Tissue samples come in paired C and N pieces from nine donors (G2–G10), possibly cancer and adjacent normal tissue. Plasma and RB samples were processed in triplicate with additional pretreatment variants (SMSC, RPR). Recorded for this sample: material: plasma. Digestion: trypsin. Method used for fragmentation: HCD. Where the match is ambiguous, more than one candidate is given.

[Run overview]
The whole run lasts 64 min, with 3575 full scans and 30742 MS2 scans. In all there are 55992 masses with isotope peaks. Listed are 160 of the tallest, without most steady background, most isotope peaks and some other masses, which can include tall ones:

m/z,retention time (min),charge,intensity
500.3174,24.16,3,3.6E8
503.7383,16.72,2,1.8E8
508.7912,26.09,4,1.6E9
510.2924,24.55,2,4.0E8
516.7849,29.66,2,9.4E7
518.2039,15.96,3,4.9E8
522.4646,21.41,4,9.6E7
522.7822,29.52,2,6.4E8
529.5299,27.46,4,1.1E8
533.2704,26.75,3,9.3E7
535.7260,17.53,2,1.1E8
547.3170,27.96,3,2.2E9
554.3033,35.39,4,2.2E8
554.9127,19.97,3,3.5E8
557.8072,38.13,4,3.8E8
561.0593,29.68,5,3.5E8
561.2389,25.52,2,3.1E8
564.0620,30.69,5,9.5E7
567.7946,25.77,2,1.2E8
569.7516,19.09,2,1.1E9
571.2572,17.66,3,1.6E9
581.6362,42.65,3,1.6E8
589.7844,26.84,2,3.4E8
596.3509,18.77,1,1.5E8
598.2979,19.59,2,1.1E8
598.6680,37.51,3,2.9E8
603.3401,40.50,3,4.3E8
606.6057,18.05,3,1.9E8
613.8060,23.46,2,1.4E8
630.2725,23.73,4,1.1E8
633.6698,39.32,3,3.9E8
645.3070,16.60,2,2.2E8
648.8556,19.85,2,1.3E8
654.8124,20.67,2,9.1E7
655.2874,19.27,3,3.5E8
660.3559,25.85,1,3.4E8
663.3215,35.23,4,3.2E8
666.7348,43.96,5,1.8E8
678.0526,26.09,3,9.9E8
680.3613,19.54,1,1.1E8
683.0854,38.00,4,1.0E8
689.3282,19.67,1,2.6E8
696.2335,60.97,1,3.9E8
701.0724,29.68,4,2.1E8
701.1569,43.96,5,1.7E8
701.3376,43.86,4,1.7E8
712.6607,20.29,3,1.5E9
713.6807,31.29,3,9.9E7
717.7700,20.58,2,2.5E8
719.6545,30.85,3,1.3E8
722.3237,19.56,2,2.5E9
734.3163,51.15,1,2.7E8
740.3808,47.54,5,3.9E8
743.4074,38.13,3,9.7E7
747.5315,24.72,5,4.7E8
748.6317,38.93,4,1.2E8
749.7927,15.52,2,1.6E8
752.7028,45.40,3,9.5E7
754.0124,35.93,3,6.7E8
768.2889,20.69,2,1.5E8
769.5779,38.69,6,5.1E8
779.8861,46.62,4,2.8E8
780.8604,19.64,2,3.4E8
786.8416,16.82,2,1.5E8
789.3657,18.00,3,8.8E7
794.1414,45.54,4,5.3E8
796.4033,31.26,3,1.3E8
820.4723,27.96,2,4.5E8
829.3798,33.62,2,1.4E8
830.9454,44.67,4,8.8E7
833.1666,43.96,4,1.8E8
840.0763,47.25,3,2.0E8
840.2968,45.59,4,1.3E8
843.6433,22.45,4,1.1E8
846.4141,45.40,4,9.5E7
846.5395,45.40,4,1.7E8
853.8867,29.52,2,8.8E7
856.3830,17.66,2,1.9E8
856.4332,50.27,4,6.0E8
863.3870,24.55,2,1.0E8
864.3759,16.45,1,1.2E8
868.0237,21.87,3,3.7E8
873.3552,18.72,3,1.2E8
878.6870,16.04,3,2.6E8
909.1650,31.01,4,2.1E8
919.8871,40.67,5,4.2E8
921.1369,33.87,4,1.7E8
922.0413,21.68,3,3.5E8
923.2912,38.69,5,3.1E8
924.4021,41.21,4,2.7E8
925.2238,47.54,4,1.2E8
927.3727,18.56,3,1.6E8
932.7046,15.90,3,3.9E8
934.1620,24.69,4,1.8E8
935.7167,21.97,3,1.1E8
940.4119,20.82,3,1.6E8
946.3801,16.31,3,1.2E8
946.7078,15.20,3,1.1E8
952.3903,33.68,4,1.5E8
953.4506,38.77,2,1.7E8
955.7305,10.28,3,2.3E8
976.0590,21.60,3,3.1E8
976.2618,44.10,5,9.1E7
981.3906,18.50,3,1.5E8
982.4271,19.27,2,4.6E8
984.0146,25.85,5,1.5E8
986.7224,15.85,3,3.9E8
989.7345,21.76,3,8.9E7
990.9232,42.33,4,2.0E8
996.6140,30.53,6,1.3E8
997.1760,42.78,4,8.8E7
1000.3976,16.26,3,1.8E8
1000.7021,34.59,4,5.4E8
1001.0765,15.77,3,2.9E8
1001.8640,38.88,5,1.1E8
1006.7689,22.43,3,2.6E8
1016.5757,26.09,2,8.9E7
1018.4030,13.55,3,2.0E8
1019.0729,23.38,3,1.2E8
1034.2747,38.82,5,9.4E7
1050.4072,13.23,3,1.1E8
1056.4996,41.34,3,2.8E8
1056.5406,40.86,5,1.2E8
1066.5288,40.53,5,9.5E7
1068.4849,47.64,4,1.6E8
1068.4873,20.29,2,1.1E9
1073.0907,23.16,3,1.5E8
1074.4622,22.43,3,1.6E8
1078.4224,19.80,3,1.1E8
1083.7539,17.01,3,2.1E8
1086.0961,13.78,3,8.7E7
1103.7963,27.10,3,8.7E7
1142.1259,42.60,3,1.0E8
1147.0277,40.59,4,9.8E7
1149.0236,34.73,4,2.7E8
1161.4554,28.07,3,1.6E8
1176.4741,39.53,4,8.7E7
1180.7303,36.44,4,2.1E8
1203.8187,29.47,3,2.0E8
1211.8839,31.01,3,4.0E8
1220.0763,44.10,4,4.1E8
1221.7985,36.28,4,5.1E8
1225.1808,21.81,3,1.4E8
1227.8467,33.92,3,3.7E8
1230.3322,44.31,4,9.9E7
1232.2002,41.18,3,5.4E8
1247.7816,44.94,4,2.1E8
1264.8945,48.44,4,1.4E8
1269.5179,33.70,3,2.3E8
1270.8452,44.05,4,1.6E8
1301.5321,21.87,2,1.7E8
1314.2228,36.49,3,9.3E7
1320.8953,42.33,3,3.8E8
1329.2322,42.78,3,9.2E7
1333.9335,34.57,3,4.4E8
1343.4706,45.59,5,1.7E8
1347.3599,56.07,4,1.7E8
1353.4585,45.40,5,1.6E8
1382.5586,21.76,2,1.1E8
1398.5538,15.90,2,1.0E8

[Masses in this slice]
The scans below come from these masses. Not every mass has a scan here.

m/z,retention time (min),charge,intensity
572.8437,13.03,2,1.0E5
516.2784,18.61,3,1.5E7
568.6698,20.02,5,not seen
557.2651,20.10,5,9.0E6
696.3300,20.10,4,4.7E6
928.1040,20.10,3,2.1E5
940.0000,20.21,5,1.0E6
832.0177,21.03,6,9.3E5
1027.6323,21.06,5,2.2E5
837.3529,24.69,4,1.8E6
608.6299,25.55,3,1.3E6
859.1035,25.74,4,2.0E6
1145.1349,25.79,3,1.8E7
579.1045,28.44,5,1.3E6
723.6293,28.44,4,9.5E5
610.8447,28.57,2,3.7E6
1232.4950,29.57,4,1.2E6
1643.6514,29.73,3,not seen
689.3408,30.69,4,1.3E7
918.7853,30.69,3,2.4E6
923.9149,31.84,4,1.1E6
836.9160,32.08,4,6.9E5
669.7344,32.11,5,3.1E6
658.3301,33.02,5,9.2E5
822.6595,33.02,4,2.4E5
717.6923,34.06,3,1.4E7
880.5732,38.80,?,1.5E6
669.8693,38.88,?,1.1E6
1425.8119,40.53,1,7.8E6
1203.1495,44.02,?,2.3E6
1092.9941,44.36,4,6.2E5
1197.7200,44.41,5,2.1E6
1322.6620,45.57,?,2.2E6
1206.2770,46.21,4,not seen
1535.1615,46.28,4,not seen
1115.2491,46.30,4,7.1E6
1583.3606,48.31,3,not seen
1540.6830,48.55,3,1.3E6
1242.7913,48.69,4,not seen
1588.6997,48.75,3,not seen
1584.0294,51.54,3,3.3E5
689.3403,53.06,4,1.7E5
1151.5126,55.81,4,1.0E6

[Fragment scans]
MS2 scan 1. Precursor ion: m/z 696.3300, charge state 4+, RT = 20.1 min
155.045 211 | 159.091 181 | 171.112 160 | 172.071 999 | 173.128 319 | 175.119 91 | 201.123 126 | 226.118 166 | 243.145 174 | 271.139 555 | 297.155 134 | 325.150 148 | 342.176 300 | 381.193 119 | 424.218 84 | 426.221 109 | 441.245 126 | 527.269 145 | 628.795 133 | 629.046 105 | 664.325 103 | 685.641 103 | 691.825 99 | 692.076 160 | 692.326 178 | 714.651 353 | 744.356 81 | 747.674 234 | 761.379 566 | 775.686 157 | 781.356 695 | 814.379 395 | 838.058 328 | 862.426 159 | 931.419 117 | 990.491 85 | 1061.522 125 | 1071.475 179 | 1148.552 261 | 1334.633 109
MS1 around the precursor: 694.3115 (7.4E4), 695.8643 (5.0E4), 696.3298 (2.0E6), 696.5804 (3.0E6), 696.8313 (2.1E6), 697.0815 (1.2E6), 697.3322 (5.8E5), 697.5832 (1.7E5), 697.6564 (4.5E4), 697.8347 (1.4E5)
First choice: GNVAVTVSGHTC[Carbamidomethyl]QHWSAQTPHTHNR (0.99)
Explained peaks: 155.045 b2-NH3 | 159.091 imm(W) | 171.112 internal VA | 172.071 b2 | 173.128 internal VT-CO | 175.119 y1 | 201.123 internal VT | 243.145 a3 | 271.139 b3 | 325.150 b4-NH3 | 342.176 b4 | 381.193 y6^2 | 424.218 b5-NH3 | 426.221 y3 | 441.245 b5 | 527.269 y4 | 628.795 y22^4 | 629.046 y22^4+i | 664.325 y5 | 685.641 y17^3 | 691.825 p-H2O^4 | 692.076 p-NH3^4 | 692.326 p-NH3^4+i | 714.651 y18^3 | 744.356 y6-NH3 | 747.674 y19^3 | 761.379 y6 | 781.356 y20^3 | 814.379 y21^3 | 838.058 y22^3 | 862.426 y7 | 990.491 y8 | 1061.522 y9 | 1071.475 y18^2 | 1148.552 y10 | 1334.633 y11

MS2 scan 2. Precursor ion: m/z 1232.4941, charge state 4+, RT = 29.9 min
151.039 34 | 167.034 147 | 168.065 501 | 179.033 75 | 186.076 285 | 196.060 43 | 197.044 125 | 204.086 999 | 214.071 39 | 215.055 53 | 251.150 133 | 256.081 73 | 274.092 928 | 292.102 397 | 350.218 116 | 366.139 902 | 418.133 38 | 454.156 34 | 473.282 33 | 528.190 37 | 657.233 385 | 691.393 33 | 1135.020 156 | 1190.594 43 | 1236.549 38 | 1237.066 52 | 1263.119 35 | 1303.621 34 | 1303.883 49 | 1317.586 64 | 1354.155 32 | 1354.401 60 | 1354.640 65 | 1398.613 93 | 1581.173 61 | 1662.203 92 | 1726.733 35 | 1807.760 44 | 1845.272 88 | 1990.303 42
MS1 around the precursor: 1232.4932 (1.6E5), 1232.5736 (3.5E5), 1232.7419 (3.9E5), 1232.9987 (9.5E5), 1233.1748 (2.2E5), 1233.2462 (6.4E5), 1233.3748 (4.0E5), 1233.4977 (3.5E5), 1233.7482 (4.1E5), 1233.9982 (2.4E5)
First choice: none found

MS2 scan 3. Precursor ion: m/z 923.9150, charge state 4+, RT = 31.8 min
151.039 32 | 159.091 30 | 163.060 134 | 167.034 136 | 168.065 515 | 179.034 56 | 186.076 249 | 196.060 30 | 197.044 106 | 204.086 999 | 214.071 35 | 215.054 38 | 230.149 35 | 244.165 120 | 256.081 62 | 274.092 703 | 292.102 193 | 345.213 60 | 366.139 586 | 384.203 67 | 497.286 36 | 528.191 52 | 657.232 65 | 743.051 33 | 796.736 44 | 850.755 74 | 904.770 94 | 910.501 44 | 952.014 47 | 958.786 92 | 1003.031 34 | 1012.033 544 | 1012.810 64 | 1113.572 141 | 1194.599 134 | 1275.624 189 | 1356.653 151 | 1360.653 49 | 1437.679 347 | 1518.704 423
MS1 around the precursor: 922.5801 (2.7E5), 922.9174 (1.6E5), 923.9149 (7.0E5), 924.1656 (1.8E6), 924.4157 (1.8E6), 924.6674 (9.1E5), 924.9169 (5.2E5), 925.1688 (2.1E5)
First choice: VFHIHN[Glycan:HexNAc3Hex6NeuAc1]ESWVLLTPK (0.90)
Explained peaks: 159.091 imm(W) | 168.065 HexNAc-2H2O oxonium | 186.076 HexNAc-H2O oxonium | 204.086 HexNAc oxonium | 244.165 y2 | 274.092 NeuAc-H2O oxonium | 292.102 NeuAc oxonium | 345.213 y3 | 366.139 HexHexNAc oxonium | 384.203 b3 | 497.286 b4 | 528.191 Hex2HexNAc oxonium | 657.232 HexHexNAcNeuAc oxonium | 796.736 Y3^3 | 850.755 Y4^3 | 904.770 Y5^3 | 910.501 Y0^2 | 1012.033 Y1^2 | 1113.572 Y2^2 | 1194.599 Y3^2 | 1275.624 Y4^2 | 1356.653 Y5^2

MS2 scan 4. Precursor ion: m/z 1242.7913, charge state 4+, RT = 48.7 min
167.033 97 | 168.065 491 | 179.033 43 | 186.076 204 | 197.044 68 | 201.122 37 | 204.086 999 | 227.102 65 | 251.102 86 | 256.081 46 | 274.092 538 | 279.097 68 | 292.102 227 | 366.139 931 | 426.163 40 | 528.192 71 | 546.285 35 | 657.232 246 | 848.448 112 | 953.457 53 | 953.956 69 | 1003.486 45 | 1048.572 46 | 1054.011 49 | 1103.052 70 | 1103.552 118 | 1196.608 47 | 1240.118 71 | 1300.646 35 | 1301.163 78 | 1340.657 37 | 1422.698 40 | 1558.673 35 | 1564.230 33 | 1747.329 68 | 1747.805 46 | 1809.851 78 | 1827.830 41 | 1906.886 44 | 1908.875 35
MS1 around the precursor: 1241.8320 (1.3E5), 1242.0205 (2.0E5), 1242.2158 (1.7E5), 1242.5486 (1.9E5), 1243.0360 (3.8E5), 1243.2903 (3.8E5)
First choice: no peptide assigned

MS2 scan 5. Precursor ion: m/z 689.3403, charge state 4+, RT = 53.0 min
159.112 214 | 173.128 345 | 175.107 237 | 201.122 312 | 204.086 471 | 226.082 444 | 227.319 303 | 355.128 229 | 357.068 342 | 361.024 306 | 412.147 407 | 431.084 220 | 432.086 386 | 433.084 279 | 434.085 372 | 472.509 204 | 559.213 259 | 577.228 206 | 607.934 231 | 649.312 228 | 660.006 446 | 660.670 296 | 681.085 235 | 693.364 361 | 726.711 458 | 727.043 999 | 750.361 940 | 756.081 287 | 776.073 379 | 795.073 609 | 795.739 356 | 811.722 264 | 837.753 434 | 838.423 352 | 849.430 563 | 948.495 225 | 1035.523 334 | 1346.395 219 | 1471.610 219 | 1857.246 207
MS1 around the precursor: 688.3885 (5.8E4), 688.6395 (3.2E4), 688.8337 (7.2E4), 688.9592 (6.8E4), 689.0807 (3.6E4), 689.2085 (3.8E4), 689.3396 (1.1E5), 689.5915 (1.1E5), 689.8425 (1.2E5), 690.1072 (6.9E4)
First choice: ENEGFTVTAEGKGQGTLSVVTMYHAK (0.90)
Explained peaks: 201.122 y2-NH3 | 226.082 b2-H2O | 355.128 b3-H2O | 412.147 b4-H2O | 559.213 b5-H2O | 577.228 b5 | 649.312 y5 | 660.006 y19^3 | 726.711 y21^3 | 727.043 y21^3+i | 750.361 y6 | 837.753 y24^3 | 849.430 y7 | 948.495 y8 | 1035.523 y9

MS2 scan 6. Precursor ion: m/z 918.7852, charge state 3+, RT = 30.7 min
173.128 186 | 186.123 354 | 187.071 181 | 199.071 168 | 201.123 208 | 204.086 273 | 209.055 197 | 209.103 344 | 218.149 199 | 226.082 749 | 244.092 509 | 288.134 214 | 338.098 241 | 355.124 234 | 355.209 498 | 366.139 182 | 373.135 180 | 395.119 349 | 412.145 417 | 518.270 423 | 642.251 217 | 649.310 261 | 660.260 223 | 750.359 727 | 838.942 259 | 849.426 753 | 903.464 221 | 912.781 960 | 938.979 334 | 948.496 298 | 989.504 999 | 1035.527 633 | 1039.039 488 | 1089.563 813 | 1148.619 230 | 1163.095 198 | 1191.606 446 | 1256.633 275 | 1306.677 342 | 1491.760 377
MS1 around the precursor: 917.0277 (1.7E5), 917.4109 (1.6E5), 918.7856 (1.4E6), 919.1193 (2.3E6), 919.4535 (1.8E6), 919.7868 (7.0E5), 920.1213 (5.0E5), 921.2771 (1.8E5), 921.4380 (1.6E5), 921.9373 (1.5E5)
The same neutral mass as scan 5, in a different charge state, but 22 min earlier. Recurring here: that scan's y5, y6, y7, y8 and y9.
First choice: ENEGFTVTAEGKGQGTLSVVTMYHAK (0.99)
Explained peaks: 186.123 internal GK | 187.071 internal EG | 201.123 y2-NH3 | 209.103 internal HA | 218.149 y2 | 226.082 b2-H2O | 244.092 b2 | 355.124 b3-H2O | 355.209 y3 | 373.135 b3 | 412.145 b4-H2O | 518.270 y4 | 649.310 y5 | 660.260 b6-H2O | 750.359 y6 | 838.942 y16^2 | 849.426 y7 | 903.464 y17^2 | 912.781 p-H2O^3 | 938.979 y18^2 | 948.496 y8 | 989.504 y19^2 | 1035.527 y9 | 1039.039 y20^2 | 1089.563 y21^2 | 1148.619 y10 | 1163.095 y22^2 | 1191.606 y23^2 | 1306.677 y12 | 1491.760 y14

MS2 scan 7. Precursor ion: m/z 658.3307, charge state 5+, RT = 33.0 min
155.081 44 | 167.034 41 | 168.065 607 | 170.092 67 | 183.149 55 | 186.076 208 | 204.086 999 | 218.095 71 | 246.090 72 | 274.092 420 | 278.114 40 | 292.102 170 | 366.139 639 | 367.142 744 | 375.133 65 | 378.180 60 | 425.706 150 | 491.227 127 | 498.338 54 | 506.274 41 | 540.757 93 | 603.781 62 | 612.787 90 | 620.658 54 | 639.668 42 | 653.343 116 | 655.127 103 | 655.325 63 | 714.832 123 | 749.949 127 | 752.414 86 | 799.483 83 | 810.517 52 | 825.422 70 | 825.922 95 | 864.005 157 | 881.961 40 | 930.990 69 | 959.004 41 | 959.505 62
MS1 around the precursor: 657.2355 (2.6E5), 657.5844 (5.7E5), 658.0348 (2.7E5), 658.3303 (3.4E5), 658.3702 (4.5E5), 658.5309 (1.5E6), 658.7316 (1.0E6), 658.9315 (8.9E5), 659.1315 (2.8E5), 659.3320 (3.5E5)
First choice: KPDVSHGEMVSGFGPIYNYKDTIVFKCQK (0.90)
Explained peaks: 378.180 y3 | 425.706 b8^2 | 491.227 b9^2 | 506.274 y4 | 540.757 b10^2 | 603.781 b12-H2O^2 | 612.787 b12^2 | 620.658 y15^3 | 639.668 y16^3 | 653.343 y5 | 714.832 b14^2 | 752.414 y6 | 825.422 y13^2 | 825.922 y13^2+i | 881.961 y14^2 | 959.004 y16^2 | 959.505 y16^2+i

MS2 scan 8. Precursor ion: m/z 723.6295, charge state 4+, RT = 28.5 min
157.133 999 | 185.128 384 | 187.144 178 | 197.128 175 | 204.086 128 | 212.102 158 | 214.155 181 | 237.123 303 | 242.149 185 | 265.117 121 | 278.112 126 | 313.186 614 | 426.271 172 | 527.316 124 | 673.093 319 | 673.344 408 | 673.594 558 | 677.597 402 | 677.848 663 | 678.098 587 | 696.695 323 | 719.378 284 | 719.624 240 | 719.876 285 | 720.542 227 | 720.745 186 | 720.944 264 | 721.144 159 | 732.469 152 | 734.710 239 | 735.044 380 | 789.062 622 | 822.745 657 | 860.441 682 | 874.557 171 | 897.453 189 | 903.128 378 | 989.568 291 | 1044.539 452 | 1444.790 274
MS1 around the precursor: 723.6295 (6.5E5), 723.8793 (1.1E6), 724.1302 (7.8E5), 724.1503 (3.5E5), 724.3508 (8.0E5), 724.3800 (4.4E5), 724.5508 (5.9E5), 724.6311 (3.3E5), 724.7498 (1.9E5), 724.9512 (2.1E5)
First choice: AIQLTYNPDESSKPNMIDAATLKSRK (0.90)
Explained peaks: 157.133 a2 | 185.128 b2 | 212.102 internal NP | 214.155 internal IQ-CO | 237.123 internal TY-CO | 242.149 internal IQ | 265.117 internal TY | 278.112 internal YN | 313.186 b3 | 426.271 b4 | 527.316 b5 | 677.597 y24^4 | 677.848 y24^4+i | 678.098 y24^4+2i | 696.695 y19^3 | 732.469 y6 | 734.710 y20^3 | 735.044 y20^3+i | 789.062 y21^3 | 822.745 y22^3 | 860.441 y23^3 | 903.128 y24^3 | 989.568 y9 | 1044.539 y19^2 | 1444.790 y13

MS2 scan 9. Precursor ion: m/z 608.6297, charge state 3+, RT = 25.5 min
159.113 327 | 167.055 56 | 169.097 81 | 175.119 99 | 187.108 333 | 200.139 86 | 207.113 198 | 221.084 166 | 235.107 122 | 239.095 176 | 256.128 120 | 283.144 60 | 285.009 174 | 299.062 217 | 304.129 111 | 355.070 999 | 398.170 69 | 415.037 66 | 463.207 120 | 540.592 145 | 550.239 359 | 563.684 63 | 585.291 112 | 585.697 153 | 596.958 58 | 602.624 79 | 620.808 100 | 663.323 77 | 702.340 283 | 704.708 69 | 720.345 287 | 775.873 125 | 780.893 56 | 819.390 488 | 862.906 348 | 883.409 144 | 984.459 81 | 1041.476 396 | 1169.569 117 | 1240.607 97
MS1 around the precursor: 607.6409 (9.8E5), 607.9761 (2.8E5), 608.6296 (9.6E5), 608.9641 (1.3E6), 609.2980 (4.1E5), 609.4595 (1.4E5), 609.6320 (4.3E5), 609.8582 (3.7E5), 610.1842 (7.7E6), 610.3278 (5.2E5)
First choice: VSSFYAKGTYGLSC[Carbamidomethyl]QR (0.99)
Explained peaks: 159.113 a2 | 169.097 b2-H2O | 175.119 y1 | 187.108 b2 | 200.139 internal AK | 207.113 internal SF-CO | 235.107 internal SF | 256.128 b3-H2O | 398.170 internal SFY | 463.207 y3 | 550.239 y4 | 585.291 y10^2 | 602.624 p-H2O^3 | 620.808 y11^2 | 663.323 y5 | 702.340 y12^2 | 720.345 y6 | 775.873 y13^2 | 819.390 y14^2 | 862.906 y15^2 | 883.409 y7 | 984.459 y8 | 1041.476 y9 | 1169.569 y10 | 1240.607 y11

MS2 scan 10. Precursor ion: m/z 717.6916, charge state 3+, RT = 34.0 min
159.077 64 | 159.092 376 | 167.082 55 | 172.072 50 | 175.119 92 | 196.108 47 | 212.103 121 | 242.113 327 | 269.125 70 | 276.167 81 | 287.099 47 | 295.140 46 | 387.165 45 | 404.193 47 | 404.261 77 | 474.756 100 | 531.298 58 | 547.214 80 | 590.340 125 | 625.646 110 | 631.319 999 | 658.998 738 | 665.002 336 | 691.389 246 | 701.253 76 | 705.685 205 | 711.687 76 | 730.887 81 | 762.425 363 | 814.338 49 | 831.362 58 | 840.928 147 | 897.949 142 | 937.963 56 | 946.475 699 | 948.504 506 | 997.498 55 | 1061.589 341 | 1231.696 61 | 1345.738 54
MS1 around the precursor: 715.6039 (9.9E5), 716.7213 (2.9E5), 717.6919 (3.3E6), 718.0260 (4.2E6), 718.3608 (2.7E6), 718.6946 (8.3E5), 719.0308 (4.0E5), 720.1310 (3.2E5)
First choice: ASTPNGYDNGIIWATWKTR (0.99)
Explained peaks: 159.077 b2 | 159.092 imm(W) | 172.072 internal NG | 175.119 y1 | 212.103 internal PN | 242.113 b3-H2O | 269.125 internal PNG | 276.167 y2 | 287.099 internal DNG | 404.261 y3 | 474.756 y7^2 | 531.298 y8^2 | 547.214 internal PNGYD | 590.340 y4 | 631.319 y16^3 | 665.002 y17^3 | 691.389 y5 | 711.687 p-H2O^3 | 730.887 y12^2 | 762.425 y6 | 840.928 y14^2 | 897.949 y15^2 | 937.963 y16-NH3^2 | 946.475 y16^2 | 948.504 y7 | 1061.589 y8 | 1231.696 y10 | 1345.738 y11

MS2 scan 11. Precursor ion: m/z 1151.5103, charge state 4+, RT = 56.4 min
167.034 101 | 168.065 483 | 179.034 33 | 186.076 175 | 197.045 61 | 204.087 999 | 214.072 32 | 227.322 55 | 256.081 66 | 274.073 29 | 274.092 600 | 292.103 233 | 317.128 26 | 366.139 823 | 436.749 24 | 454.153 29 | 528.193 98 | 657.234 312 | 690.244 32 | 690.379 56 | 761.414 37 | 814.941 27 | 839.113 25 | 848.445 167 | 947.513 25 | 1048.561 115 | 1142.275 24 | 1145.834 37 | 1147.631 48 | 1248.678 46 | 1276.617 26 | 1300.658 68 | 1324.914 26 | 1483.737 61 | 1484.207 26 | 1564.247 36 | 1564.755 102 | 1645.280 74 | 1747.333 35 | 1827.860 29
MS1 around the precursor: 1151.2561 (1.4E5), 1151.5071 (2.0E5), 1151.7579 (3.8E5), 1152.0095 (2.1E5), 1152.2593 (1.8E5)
First choice: GC[Carbamidomethyl]VLLSYLN[Glycan:HexNAc4Hex5NeuAc2]ETVTVSASLESVR as its M+1 isotope (0.90)
Explained peaks: 168.065 HexNAc-2H2O oxonium | 186.076 HexNAc-H2O oxonium | 204.087 HexNAc oxonium | 274.092 NeuAc-H2O oxonium | 292.103 NeuAc oxonium | 317.128 b3 | 366.139 HexHexNAc oxonium | 528.193 Hex2HexNAc oxonium | 657.234 HexHexNAcNeuAc oxonium | 690.379 y6 | 761.414 y7 | 848.445 y8 | 947.513 y9 | 1048.561 y10 | 1147.631 y11 | 1248.678 y12 | 1300.658 Y1^2 | 1564.247 Y4^2 | 1564.755 Y4^2+i | 1645.280 Y5^2

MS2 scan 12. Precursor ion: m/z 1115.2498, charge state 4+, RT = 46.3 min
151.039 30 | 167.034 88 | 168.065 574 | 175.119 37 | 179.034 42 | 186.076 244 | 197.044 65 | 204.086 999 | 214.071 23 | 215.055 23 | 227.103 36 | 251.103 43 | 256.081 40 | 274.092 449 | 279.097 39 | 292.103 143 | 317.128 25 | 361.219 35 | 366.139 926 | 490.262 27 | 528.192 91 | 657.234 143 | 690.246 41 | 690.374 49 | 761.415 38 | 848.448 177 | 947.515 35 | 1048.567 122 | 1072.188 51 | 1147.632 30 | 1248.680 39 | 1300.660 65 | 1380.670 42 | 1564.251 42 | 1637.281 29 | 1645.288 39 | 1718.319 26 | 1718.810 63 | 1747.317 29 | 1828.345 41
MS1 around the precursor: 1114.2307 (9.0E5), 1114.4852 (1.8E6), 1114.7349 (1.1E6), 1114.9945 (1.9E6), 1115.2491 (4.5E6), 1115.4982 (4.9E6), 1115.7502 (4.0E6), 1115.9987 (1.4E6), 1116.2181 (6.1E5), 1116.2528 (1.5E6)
First choice: GC[Carbamidomethyl]VLLSYLN[Glycan:HexNAc4Hex5Fuc1NeuAc1]ETVTVSASLESVR as its M+1 isotope (0.90)
Explained peaks: 168.065 HexNAc-2H2O oxonium | 175.119 y1 | 186.076 HexNAc-H2O oxonium | 204.086 HexNAc oxonium | 251.103 internal SY | 274.092 NeuAc-H2O oxonium | 292.103 NeuAc oxonium | 317.128 b3 | 361.219 y3 | 366.139 HexHexNAc oxonium | 490.262 y4 | 528.192 Hex2HexNAc oxonium | 657.234 HexHexNAcNeuAc oxonium | 690.374 y6 | 761.415 y7 | 848.448 y8 | 947.515 y9 | 1048.567 y10 | 1147.632 y11 | 1248.680 y12 | 1300.660 Y1^2 | 1564.251 Y4^2 | 1645.288 Y5^2

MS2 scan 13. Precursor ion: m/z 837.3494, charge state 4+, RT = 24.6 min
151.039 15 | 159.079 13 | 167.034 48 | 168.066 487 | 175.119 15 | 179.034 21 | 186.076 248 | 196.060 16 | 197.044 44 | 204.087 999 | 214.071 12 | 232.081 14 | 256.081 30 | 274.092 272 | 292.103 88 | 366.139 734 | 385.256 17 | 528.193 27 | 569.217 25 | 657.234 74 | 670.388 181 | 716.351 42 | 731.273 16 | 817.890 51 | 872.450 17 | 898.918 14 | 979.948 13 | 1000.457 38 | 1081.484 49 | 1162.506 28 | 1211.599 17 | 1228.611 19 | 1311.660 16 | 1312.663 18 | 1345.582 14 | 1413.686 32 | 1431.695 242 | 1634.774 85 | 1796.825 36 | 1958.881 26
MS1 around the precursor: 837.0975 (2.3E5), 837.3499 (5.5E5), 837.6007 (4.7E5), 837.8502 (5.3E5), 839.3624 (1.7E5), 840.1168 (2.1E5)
First choice: EN[Glycan:HexNAc5Hex5NeuAc1]ISDPTSPLR as its M+1 isotope (0.90)
Explained peaks: 168.066 HexNAc-2H2O oxonium | 175.119 y1 | 186.076 HexNAc-H2O oxonium | 204.087 HexNAc oxonium | 274.092 NeuAc-H2O oxonium | 292.103 NeuAc oxonium | 366.139 HexHexNAc oxonium | 385.256 y3 | 528.193 Hex2HexNAc oxonium | 657.234 HexHexNAcNeuAc oxonium | 670.388 y6 | 716.351 Y1^2 | 817.890 Y2^2 | 872.450 y8 | 898.918 Y3^2 | 979.948 Y4^2 | 1228.611 Y0 | 1431.695 Y1 | 1634.774 Y2 | 1796.825 Y3 | 1958.881 Y4

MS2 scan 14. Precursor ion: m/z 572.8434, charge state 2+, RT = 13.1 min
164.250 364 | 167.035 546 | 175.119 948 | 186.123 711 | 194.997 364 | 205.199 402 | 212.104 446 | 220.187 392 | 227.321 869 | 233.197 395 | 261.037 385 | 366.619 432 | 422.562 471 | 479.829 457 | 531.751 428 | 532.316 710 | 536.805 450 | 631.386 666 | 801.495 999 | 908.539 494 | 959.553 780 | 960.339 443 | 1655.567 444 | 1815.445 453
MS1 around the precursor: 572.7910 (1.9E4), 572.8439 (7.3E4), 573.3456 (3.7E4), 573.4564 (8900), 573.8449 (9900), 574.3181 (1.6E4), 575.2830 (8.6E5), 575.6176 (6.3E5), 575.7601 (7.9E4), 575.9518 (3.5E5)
First choice: GKSAGLVKATGR (0.90)
Explained peaks: 175.119 y1 | 186.123 b2 | 532.316 y5 | 631.386 y6 | 801.495 y8 | 959.553 y10

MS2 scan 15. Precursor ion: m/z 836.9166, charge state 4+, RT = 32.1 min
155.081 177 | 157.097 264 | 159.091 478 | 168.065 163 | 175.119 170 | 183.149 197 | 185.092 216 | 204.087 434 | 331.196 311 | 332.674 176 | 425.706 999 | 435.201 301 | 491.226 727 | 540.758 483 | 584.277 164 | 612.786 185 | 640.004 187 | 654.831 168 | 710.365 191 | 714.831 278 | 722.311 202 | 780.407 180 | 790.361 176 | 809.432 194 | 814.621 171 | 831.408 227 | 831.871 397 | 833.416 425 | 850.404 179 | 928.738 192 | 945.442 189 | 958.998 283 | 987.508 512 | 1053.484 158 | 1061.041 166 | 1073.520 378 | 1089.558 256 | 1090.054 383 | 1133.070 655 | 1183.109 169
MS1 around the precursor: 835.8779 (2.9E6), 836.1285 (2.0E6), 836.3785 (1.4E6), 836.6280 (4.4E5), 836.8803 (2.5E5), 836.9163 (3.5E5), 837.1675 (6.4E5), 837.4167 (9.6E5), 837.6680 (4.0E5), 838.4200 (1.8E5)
Relative to scan 7, this peptide measures about 57.02 Da heavier. Recurring here: scan 7's b8^2, b9^2, b10^2, b12^2 and b14^2. Moved by the same mass, divided by the ion's charge: that scan's y3 to 435.201, y5 to 710.365, y6 to 809.432, y16^2 to 987.508.
First choice: KPDVSHGEMVSGFGPIYNYKDTIVFKC[Carbamidomethyl]QK (0.90)
Explained peaks: 155.081 internal GP | 332.674 b6^2 | 425.706 b8^2 | 435.201 y3 | 491.226 b9^2 | 540.758 b10^2 | 584.277 b11^2 | 612.786 b12^2 | 710.365 y5 | 714.831 b14^2 | 809.432 y6 | 850.404 b8 | 958.998 y15^2 | 987.508 y16^2 | 1061.041 y17^2 | 1089.558 y18^2 | 1090.054 y18^2+i | 1133.070 y19^2

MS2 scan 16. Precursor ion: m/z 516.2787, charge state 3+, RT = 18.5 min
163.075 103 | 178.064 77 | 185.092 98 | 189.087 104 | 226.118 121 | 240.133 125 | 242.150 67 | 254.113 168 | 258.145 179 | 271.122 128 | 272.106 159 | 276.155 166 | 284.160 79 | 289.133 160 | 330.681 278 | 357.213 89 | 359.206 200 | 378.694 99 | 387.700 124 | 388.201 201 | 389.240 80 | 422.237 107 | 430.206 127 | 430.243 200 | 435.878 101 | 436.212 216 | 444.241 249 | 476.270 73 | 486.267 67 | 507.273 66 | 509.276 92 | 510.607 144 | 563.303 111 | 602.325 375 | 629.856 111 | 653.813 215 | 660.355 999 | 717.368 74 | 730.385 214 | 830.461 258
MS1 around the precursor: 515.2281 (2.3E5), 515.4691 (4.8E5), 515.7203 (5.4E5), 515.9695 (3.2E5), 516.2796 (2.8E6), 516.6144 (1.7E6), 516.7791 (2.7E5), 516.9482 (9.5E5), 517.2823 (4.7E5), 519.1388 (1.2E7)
First choice: C[Carbamidomethyl]KVSNKGLPSSIEK (0.99)
Explained peaks: 185.092 internal PS | 258.145 y2-H2O | 271.122 b2-H2O | 272.106 b2-NH3 | 276.155 y2 | 289.133 b2 | 330.681 y6^2 | 378.694 b7-H2O^2 | 387.700 b7^2 | 388.201 b3 | 389.240 y3 | 444.241 b8^2 | 476.270 y4 | 510.607 p-NH3^3 | 563.303 y5 | 629.856 y12^2 | 660.355 y6 | 717.368 b6 | 830.461 y8

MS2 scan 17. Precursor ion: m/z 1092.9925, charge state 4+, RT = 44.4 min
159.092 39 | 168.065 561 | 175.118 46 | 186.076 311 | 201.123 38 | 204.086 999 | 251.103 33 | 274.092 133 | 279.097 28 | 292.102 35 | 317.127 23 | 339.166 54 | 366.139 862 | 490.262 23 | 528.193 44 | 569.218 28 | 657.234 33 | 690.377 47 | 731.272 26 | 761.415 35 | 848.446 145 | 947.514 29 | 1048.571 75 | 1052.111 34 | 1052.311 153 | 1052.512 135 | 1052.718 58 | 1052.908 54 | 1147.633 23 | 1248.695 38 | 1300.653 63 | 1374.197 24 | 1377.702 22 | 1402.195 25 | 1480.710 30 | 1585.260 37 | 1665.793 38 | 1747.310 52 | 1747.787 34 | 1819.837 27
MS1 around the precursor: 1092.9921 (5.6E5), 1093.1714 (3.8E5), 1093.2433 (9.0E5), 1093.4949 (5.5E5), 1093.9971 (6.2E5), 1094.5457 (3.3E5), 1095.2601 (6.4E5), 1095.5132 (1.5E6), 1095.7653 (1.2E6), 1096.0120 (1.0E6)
First choice: GC[Carbamidomethyl]VLLSYLNETVTVSASLESVR carrying about 1972 Da of N-glycan of unsettled composition (0.90)
Explained peaks: 168.065 HexNAc-2H2O oxonium | 175.118 y1 | 186.076 HexNAc-H2O oxonium | 201.123 internal LS | 204.086 HexNAc oxonium | 251.103 internal SY | 317.127 b3 | 366.139 HexHexNAc oxonium | 490.262 y4 | 528.193 Hex2HexNAc oxonium | 690.377 y6 | 761.415 y7 | 848.446 y8 | 947.514 y9 | 1048.571 y10 | 1147.633 y11 | 1300.653 Y1^2 | 1402.195 Y2^2

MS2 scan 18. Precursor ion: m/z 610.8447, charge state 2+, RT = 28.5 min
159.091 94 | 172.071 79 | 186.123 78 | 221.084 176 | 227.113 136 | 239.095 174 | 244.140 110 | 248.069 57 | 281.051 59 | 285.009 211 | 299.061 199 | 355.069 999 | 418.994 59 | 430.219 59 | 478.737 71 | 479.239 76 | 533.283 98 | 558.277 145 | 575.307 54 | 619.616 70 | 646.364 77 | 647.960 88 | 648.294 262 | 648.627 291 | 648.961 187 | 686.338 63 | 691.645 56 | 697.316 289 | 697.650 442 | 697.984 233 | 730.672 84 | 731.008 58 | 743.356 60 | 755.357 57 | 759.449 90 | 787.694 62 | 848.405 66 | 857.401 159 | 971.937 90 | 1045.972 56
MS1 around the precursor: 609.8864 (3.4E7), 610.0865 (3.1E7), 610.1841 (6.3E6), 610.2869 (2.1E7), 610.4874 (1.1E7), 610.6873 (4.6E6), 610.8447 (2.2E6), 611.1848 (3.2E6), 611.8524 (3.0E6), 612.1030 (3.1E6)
First choice: TTMKIIPFNR (0.90)
Explained peaks: 533.283 y4 | 646.364 y5 | 759.449 y6
Probable second peptide in the scan: SRWQQGNVFSC[Carbamidomethyl]SVMHEALHNHYTQK/5 at m/z 609.69, with 244.140 b2 | 430.219 b3 | 558.277 b4 | 686.338 b5 | 743.356 b6 | 857.401 b7

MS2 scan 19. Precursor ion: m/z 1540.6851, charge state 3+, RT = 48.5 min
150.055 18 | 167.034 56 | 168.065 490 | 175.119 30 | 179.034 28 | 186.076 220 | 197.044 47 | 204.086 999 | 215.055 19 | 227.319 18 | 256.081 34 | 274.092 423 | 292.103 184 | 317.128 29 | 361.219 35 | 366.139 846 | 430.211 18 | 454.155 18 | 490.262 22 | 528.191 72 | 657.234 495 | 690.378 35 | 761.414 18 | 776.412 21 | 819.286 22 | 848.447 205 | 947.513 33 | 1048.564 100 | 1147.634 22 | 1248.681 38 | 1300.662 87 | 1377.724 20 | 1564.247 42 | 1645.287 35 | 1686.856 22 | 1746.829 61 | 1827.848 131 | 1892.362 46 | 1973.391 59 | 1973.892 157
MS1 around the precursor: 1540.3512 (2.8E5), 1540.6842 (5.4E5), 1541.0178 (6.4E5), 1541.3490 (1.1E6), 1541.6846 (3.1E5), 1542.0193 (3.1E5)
First choice: GC[Carbamidomethyl]VLLSYLNETVTVSASLESVR, glycosylated (about 2223 Da of glycan, composition uncertain) (0.90)
Explained peaks: 168.065 HexNAc-2H2O oxonium | 175.119 y1 | 186.076 HexNAc-H2O oxonium | 204.086 HexNAc oxonium | 317.128 b3 | 361.219 y3 | 366.139 HexHexNAc oxonium | 430.211 b4 | 490.262 y4 | 528.191 Hex2HexNAc oxonium | 690.378 y6 | 761.414 y7 | 848.447 y8 | 947.513 y9 | 1048.564 y10 | 1147.634 y11 | 1248.681 y12 | 1300.662 Y1^2 | 1377.724 y13 | 1564.247 Y4^2 | 1645.287 Y5^2

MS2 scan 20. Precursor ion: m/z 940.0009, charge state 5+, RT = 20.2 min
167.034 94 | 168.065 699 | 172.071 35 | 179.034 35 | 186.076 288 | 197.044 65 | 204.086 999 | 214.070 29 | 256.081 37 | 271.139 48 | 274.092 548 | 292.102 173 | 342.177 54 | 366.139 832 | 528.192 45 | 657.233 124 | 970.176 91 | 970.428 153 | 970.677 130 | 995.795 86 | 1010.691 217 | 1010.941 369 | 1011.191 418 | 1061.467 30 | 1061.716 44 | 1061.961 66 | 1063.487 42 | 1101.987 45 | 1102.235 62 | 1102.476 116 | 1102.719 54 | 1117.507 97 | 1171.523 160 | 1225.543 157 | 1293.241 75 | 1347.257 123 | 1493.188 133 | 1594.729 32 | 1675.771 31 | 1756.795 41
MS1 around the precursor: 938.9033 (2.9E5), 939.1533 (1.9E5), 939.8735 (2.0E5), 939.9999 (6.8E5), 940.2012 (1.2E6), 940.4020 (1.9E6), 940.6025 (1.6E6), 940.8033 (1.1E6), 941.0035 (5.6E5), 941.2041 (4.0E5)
First choice: unknown

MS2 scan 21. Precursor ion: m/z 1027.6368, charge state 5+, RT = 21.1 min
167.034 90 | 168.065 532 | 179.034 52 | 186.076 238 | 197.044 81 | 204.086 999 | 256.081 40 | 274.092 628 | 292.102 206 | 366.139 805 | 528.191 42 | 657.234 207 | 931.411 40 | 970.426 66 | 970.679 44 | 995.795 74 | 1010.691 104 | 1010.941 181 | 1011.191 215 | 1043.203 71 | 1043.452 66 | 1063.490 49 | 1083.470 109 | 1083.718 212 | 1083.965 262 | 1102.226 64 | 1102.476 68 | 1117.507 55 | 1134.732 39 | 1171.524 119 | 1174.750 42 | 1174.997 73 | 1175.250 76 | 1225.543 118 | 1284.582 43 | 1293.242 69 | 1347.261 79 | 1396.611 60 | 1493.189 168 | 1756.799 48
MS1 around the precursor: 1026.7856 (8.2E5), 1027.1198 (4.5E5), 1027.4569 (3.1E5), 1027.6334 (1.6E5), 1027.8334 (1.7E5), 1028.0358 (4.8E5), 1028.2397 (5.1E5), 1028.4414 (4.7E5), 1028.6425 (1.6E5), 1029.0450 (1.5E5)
First choice: unassigned

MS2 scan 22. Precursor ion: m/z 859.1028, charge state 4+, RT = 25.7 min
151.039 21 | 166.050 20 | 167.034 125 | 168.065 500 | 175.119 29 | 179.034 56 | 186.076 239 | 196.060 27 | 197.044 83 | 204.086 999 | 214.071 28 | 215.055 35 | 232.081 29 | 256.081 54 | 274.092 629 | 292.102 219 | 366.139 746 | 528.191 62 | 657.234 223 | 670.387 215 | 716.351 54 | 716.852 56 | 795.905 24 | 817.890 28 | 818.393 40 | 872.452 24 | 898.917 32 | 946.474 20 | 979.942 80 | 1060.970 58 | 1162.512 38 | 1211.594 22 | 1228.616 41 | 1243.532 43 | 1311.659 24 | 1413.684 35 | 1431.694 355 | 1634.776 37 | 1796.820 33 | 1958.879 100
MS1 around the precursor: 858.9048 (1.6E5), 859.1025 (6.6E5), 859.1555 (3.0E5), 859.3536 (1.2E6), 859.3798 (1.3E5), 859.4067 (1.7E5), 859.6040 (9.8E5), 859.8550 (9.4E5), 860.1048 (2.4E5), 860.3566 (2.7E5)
First choice: EN[Glycan:HexNAc4Hex5NeuAc2]ISDPTSPLR (0.90)
Explained peaks: 168.065 HexNAc-2H2O oxonium | 175.119 y1 | 186.076 HexNAc-H2O oxonium | 204.086 HexNAc oxonium | 274.092 NeuAc-H2O oxonium | 292.102 NeuAc oxonium | 366.139 HexHexNAc oxonium | 528.191 Hex2HexNAc oxonium | 657.234 HexHexNAcNeuAc oxonium | 670.387 y6 | 716.351 Y1^2 | 716.852 Y1^2+i | 817.890 Y2^2 | 818.393 Y2^2+i | 872.452 y8 | 898.917 Y3^2 | 979.942 Y4^2 | 1060.970 Y5^2 | 1228.616 Y0 | 1431.694 Y1 | 1634.776 Y2 | 1796.820 Y3 | 1958.879 Y4

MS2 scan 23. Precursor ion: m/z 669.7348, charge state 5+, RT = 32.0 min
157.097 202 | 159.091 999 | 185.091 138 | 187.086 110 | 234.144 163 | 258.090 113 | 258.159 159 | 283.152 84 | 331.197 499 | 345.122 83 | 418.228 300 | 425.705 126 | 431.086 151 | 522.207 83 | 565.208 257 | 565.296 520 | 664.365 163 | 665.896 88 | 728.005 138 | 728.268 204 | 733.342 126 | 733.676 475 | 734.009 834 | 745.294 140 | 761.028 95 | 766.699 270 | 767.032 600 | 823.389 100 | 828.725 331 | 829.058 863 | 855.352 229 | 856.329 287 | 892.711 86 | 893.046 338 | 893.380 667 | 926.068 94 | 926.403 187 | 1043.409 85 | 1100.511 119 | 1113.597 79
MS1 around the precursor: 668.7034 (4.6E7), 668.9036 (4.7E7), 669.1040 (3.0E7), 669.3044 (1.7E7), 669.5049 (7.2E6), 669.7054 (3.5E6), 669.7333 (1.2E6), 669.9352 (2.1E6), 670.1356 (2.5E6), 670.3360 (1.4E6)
First choice: KPDVSHGEMVSGFGPIYNYKDTIVFKC[Carbamidomethyl]QK (0.60)
Explained peaks: 425.705 b8^2
Probable second peptide in the scan: SPC[Carbamidomethyl]YGYQWVSEEHEEAHHTAYLVFSPSK/5 at m/z 668.50, with 185.091 b2 | 234.144 y2 | 331.197 y3 | 345.122 b3 | 418.228 y4 | 565.208 b5 | 565.296 y5 | 664.365 y6 | 728.268 b6 | 856.329 b7

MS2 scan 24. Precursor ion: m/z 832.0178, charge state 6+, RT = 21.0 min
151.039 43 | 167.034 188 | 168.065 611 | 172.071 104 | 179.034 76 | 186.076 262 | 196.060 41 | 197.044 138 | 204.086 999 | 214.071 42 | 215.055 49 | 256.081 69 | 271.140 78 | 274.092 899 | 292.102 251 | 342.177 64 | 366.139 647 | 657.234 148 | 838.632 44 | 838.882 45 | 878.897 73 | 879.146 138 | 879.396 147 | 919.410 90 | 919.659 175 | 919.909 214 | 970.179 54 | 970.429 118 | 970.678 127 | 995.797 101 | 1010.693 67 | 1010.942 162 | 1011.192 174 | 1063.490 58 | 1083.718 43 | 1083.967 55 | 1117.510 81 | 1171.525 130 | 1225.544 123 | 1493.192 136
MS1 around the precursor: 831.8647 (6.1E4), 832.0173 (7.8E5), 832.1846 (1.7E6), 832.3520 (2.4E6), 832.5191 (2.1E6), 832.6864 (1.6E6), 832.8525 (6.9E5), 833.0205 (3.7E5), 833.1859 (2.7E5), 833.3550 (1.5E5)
First choice: unassigned

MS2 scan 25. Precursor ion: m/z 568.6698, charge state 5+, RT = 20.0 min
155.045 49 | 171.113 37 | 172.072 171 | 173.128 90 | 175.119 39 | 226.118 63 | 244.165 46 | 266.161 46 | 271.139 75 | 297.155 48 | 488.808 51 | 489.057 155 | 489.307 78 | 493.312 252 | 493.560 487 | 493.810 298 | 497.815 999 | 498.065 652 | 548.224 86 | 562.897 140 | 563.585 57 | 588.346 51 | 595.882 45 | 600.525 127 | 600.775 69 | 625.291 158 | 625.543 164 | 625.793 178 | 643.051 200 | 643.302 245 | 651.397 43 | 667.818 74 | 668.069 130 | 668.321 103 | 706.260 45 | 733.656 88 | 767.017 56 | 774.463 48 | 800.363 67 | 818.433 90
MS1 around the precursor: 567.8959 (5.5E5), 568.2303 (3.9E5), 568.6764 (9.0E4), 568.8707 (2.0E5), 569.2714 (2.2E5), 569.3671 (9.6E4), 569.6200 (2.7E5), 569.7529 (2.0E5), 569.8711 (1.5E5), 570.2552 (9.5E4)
First choice: no peptide assigned

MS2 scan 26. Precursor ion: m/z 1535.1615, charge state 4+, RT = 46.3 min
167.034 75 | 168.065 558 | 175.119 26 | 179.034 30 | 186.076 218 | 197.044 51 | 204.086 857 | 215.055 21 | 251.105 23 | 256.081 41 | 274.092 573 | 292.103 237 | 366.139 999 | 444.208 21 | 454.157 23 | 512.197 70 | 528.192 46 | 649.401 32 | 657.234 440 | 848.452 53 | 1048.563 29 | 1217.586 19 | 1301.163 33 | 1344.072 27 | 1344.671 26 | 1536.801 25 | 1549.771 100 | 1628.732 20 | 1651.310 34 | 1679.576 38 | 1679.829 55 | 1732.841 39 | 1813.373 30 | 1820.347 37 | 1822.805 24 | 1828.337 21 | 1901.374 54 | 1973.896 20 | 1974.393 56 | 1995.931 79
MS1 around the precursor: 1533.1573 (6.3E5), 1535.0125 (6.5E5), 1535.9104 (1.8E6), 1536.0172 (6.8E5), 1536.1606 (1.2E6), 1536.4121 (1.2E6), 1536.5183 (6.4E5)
First choice: unknown

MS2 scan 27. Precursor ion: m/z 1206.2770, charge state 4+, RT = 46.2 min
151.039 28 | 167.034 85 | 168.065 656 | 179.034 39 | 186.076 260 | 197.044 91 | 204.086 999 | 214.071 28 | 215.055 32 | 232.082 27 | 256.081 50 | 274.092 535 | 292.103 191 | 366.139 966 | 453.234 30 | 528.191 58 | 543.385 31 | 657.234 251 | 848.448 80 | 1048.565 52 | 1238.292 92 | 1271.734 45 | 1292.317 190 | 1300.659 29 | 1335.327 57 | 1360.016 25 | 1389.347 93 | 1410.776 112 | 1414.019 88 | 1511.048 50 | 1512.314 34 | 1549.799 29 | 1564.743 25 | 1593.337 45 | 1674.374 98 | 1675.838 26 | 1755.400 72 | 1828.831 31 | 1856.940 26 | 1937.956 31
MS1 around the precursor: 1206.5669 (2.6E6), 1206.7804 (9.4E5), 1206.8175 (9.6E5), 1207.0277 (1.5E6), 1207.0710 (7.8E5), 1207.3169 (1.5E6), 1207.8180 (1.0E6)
First choice: none found

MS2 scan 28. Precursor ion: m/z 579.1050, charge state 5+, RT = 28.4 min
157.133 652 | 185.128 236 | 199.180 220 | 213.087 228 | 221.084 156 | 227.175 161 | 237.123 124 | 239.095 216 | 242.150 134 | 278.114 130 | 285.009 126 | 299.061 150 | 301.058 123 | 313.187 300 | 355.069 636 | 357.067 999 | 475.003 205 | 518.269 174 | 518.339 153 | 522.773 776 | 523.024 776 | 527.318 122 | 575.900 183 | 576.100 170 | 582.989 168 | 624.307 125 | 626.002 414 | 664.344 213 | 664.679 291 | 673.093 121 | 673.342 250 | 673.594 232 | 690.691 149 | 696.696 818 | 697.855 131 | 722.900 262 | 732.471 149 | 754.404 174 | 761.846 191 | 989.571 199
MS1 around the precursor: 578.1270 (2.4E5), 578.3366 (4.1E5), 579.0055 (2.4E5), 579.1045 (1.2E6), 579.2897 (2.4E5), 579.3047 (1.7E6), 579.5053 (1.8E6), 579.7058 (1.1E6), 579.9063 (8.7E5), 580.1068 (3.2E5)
Same neutral mass as scan 8, at another charge and at about the same time. Shared peaks include scan 8's b2, b3, b5, y6, y9 and y19^3.
First choice: AIQLTYNPDESSKPNMIDAATLKSRK (0.90)
Explained peaks: 157.133 a2 | 185.128 b2 | 313.187 b3 | 518.339 y4 | 527.318 b5 | 582.989 y16^3 | 626.002 y17^3 | 664.344 y18^3 | 664.679 y18^3+i | 696.696 y19^3 | 722.900 y13^2 | 732.471 y6 | 989.571 y9

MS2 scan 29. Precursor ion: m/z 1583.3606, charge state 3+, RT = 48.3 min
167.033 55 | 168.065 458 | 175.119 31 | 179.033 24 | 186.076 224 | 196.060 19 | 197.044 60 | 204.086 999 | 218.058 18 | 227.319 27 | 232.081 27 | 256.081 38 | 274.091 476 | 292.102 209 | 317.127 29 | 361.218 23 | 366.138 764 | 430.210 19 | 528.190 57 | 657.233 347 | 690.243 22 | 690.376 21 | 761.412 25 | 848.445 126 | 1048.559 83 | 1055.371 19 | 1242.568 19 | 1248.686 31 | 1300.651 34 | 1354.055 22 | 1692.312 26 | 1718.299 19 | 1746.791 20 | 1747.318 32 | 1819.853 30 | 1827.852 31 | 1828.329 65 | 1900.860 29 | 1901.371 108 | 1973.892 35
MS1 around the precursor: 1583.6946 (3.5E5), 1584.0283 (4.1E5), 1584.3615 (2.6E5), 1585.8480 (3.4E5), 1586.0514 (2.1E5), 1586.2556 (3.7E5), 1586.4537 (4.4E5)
First choice: none found

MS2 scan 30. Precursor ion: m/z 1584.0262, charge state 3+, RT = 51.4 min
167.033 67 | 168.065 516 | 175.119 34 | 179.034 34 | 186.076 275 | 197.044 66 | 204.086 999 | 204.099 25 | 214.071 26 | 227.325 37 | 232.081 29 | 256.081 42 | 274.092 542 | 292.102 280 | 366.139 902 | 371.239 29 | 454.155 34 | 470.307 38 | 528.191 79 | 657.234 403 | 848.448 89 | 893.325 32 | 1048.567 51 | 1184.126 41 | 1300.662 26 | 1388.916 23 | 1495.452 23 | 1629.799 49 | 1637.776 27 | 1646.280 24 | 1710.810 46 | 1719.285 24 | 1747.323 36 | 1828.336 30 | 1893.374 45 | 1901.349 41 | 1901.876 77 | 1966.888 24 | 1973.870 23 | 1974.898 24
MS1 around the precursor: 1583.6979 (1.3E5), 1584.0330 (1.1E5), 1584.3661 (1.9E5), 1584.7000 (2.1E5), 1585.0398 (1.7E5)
First choice: none found

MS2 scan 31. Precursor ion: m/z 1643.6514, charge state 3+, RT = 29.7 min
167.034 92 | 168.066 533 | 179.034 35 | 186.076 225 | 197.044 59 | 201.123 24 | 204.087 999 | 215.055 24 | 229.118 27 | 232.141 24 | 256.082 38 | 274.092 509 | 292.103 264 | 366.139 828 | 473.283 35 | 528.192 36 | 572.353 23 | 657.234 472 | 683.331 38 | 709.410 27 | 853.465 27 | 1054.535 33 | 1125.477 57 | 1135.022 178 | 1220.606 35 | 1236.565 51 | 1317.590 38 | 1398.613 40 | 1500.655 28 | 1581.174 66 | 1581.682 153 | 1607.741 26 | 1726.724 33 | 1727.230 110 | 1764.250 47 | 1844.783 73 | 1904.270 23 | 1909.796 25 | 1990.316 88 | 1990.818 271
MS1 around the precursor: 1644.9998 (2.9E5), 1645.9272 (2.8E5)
First choice: unknown

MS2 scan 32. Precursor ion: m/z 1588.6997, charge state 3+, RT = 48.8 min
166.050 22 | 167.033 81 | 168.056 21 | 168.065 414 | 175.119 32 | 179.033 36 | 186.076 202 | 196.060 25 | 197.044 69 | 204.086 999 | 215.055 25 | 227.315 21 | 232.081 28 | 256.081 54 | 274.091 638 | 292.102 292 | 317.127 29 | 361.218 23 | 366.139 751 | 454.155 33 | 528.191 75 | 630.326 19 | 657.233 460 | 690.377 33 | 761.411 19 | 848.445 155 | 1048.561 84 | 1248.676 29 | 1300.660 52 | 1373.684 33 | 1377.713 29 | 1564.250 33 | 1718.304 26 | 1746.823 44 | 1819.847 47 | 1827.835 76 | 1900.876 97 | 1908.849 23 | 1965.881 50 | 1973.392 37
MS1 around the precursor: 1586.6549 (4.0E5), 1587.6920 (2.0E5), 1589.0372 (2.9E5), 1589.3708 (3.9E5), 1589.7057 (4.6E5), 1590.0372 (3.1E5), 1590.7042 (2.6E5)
First choice: GC[Carbamidomethyl]VLLSYLNETVTVSASLESVR plus an N-glycan near 2367 Da; its composition is open (0.90)
Explained peaks: 168.065 HexNAc-2H2O oxonium | 175.119 y1 | 186.076 HexNAc-H2O oxonium | 204.086 HexNAc oxonium | 274.091 NeuAc-H2O oxonium | 292.102 NeuAc oxonium | 317.127 b3 | 361.218 y3 | 366.139 HexHexNAc oxonium | 528.191 Hex2HexNAc oxonium | 630.326 b6 | 657.233 HexHexNAcNeuAc oxonium | 690.377 y6 | 761.411 y7 | 848.445 y8 | 1048.561 y10 | 1248.676 y12 | 1300.660 Y1^2 | 1377.713 y13 | 1564.250 Y4^2

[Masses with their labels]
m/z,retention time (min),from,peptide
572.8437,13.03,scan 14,GKSAGLVKATGR
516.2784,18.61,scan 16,C[Carbamidomethyl]KVSNKGLPSSIEK
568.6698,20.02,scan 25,unknown
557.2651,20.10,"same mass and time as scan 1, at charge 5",GNVAVTVSGHTC[Carbamidomethyl]QHWSAQTPHTHNR
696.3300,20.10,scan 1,GNVAVTVSGHTC[Carbamidomethyl]QHWSAQTPHTHNR
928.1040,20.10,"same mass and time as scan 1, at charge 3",GNVAVTVSGHTC[Carbamidomethyl]QHWSAQTPHTHNR
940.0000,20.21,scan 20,unknown
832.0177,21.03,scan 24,unknown
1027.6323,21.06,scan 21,unknown
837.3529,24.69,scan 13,EN[Glycan:HexNAc5Hex5NeuAc1]ISDPTSPLR as its M+1 isotope
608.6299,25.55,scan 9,VSSFYAKGTYGLSC[Carbamidomethyl]QR
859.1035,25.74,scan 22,EN[Glycan:HexNAc4Hex5NeuAc2]ISDPTSPLR
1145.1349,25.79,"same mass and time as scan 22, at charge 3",EN[Glycan:HexNAc4Hex5NeuAc2]ISDPTSPLR
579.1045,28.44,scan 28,AIQLTYNPDESSKPNMIDAATLKSRK
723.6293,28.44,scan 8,AIQLTYNPDESSKPNMIDAATLKSRK
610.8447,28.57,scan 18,TTMKIIPFNR
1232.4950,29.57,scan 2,unknown
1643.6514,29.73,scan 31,unknown
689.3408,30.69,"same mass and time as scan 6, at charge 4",ENEGFTVTAEGKGQGTLSVVTMYHAK
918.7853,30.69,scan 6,ENEGFTVTAEGKGQGTLSVVTMYHAK
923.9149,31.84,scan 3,VFHIHN[Glycan:HexNAc3Hex6NeuAc1]ESWVLLTPK
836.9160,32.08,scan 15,KPDVSHGEMVSGFGPIYNYKDTIVFKC[Carbamidomethyl]QK
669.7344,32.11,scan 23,KPDVSHGEMVSGFGPIYNYKDTIVFKC[Carbamidomethyl]QK (uncertain)
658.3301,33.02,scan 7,KPDVSHGEMVSGFGPIYNYKDTIVFKCQK
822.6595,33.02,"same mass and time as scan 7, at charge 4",KPDVSHGEMVSGFGPIYNYKDTIVFKCQK
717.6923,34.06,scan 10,ASTPNGYDNGIIWATWKTR
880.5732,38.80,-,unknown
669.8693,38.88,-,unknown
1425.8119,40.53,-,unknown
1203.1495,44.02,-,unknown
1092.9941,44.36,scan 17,"GC[Carbamidomethyl]VLLSYLNETVTVSASLESVR with an N-glycan of about 1972 Da, composition not settled"
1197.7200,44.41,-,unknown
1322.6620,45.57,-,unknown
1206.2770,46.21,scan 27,unknown
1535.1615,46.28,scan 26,unknown
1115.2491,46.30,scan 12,GC[Carbamidomethyl]VLLSYLN[Glycan:HexNAc4Hex5Fuc1NeuAc1]ETVTVSASLESVR as its M+1 isotope
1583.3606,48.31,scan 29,unknown
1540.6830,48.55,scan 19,"GC[Carbamidomethyl]VLLSYLNETVTVSASLESVR with an N-glycan of about 2223 Da, composition not settled"
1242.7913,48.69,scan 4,unknown
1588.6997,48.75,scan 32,"GC[Carbamidomethyl]VLLSYLNETVTVSASLESVR with an N-glycan of about 2367 Da, composition not settled"
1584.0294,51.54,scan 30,unknown
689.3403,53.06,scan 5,ENEGFTVTAEGKGQGTLSVVTMYHAK
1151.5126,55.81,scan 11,GC[Carbamidomethyl]VLLSYLN[Glycan:HexNAc4Hex5NeuAc2]ETVTVSASLESVR as its M+1 isotope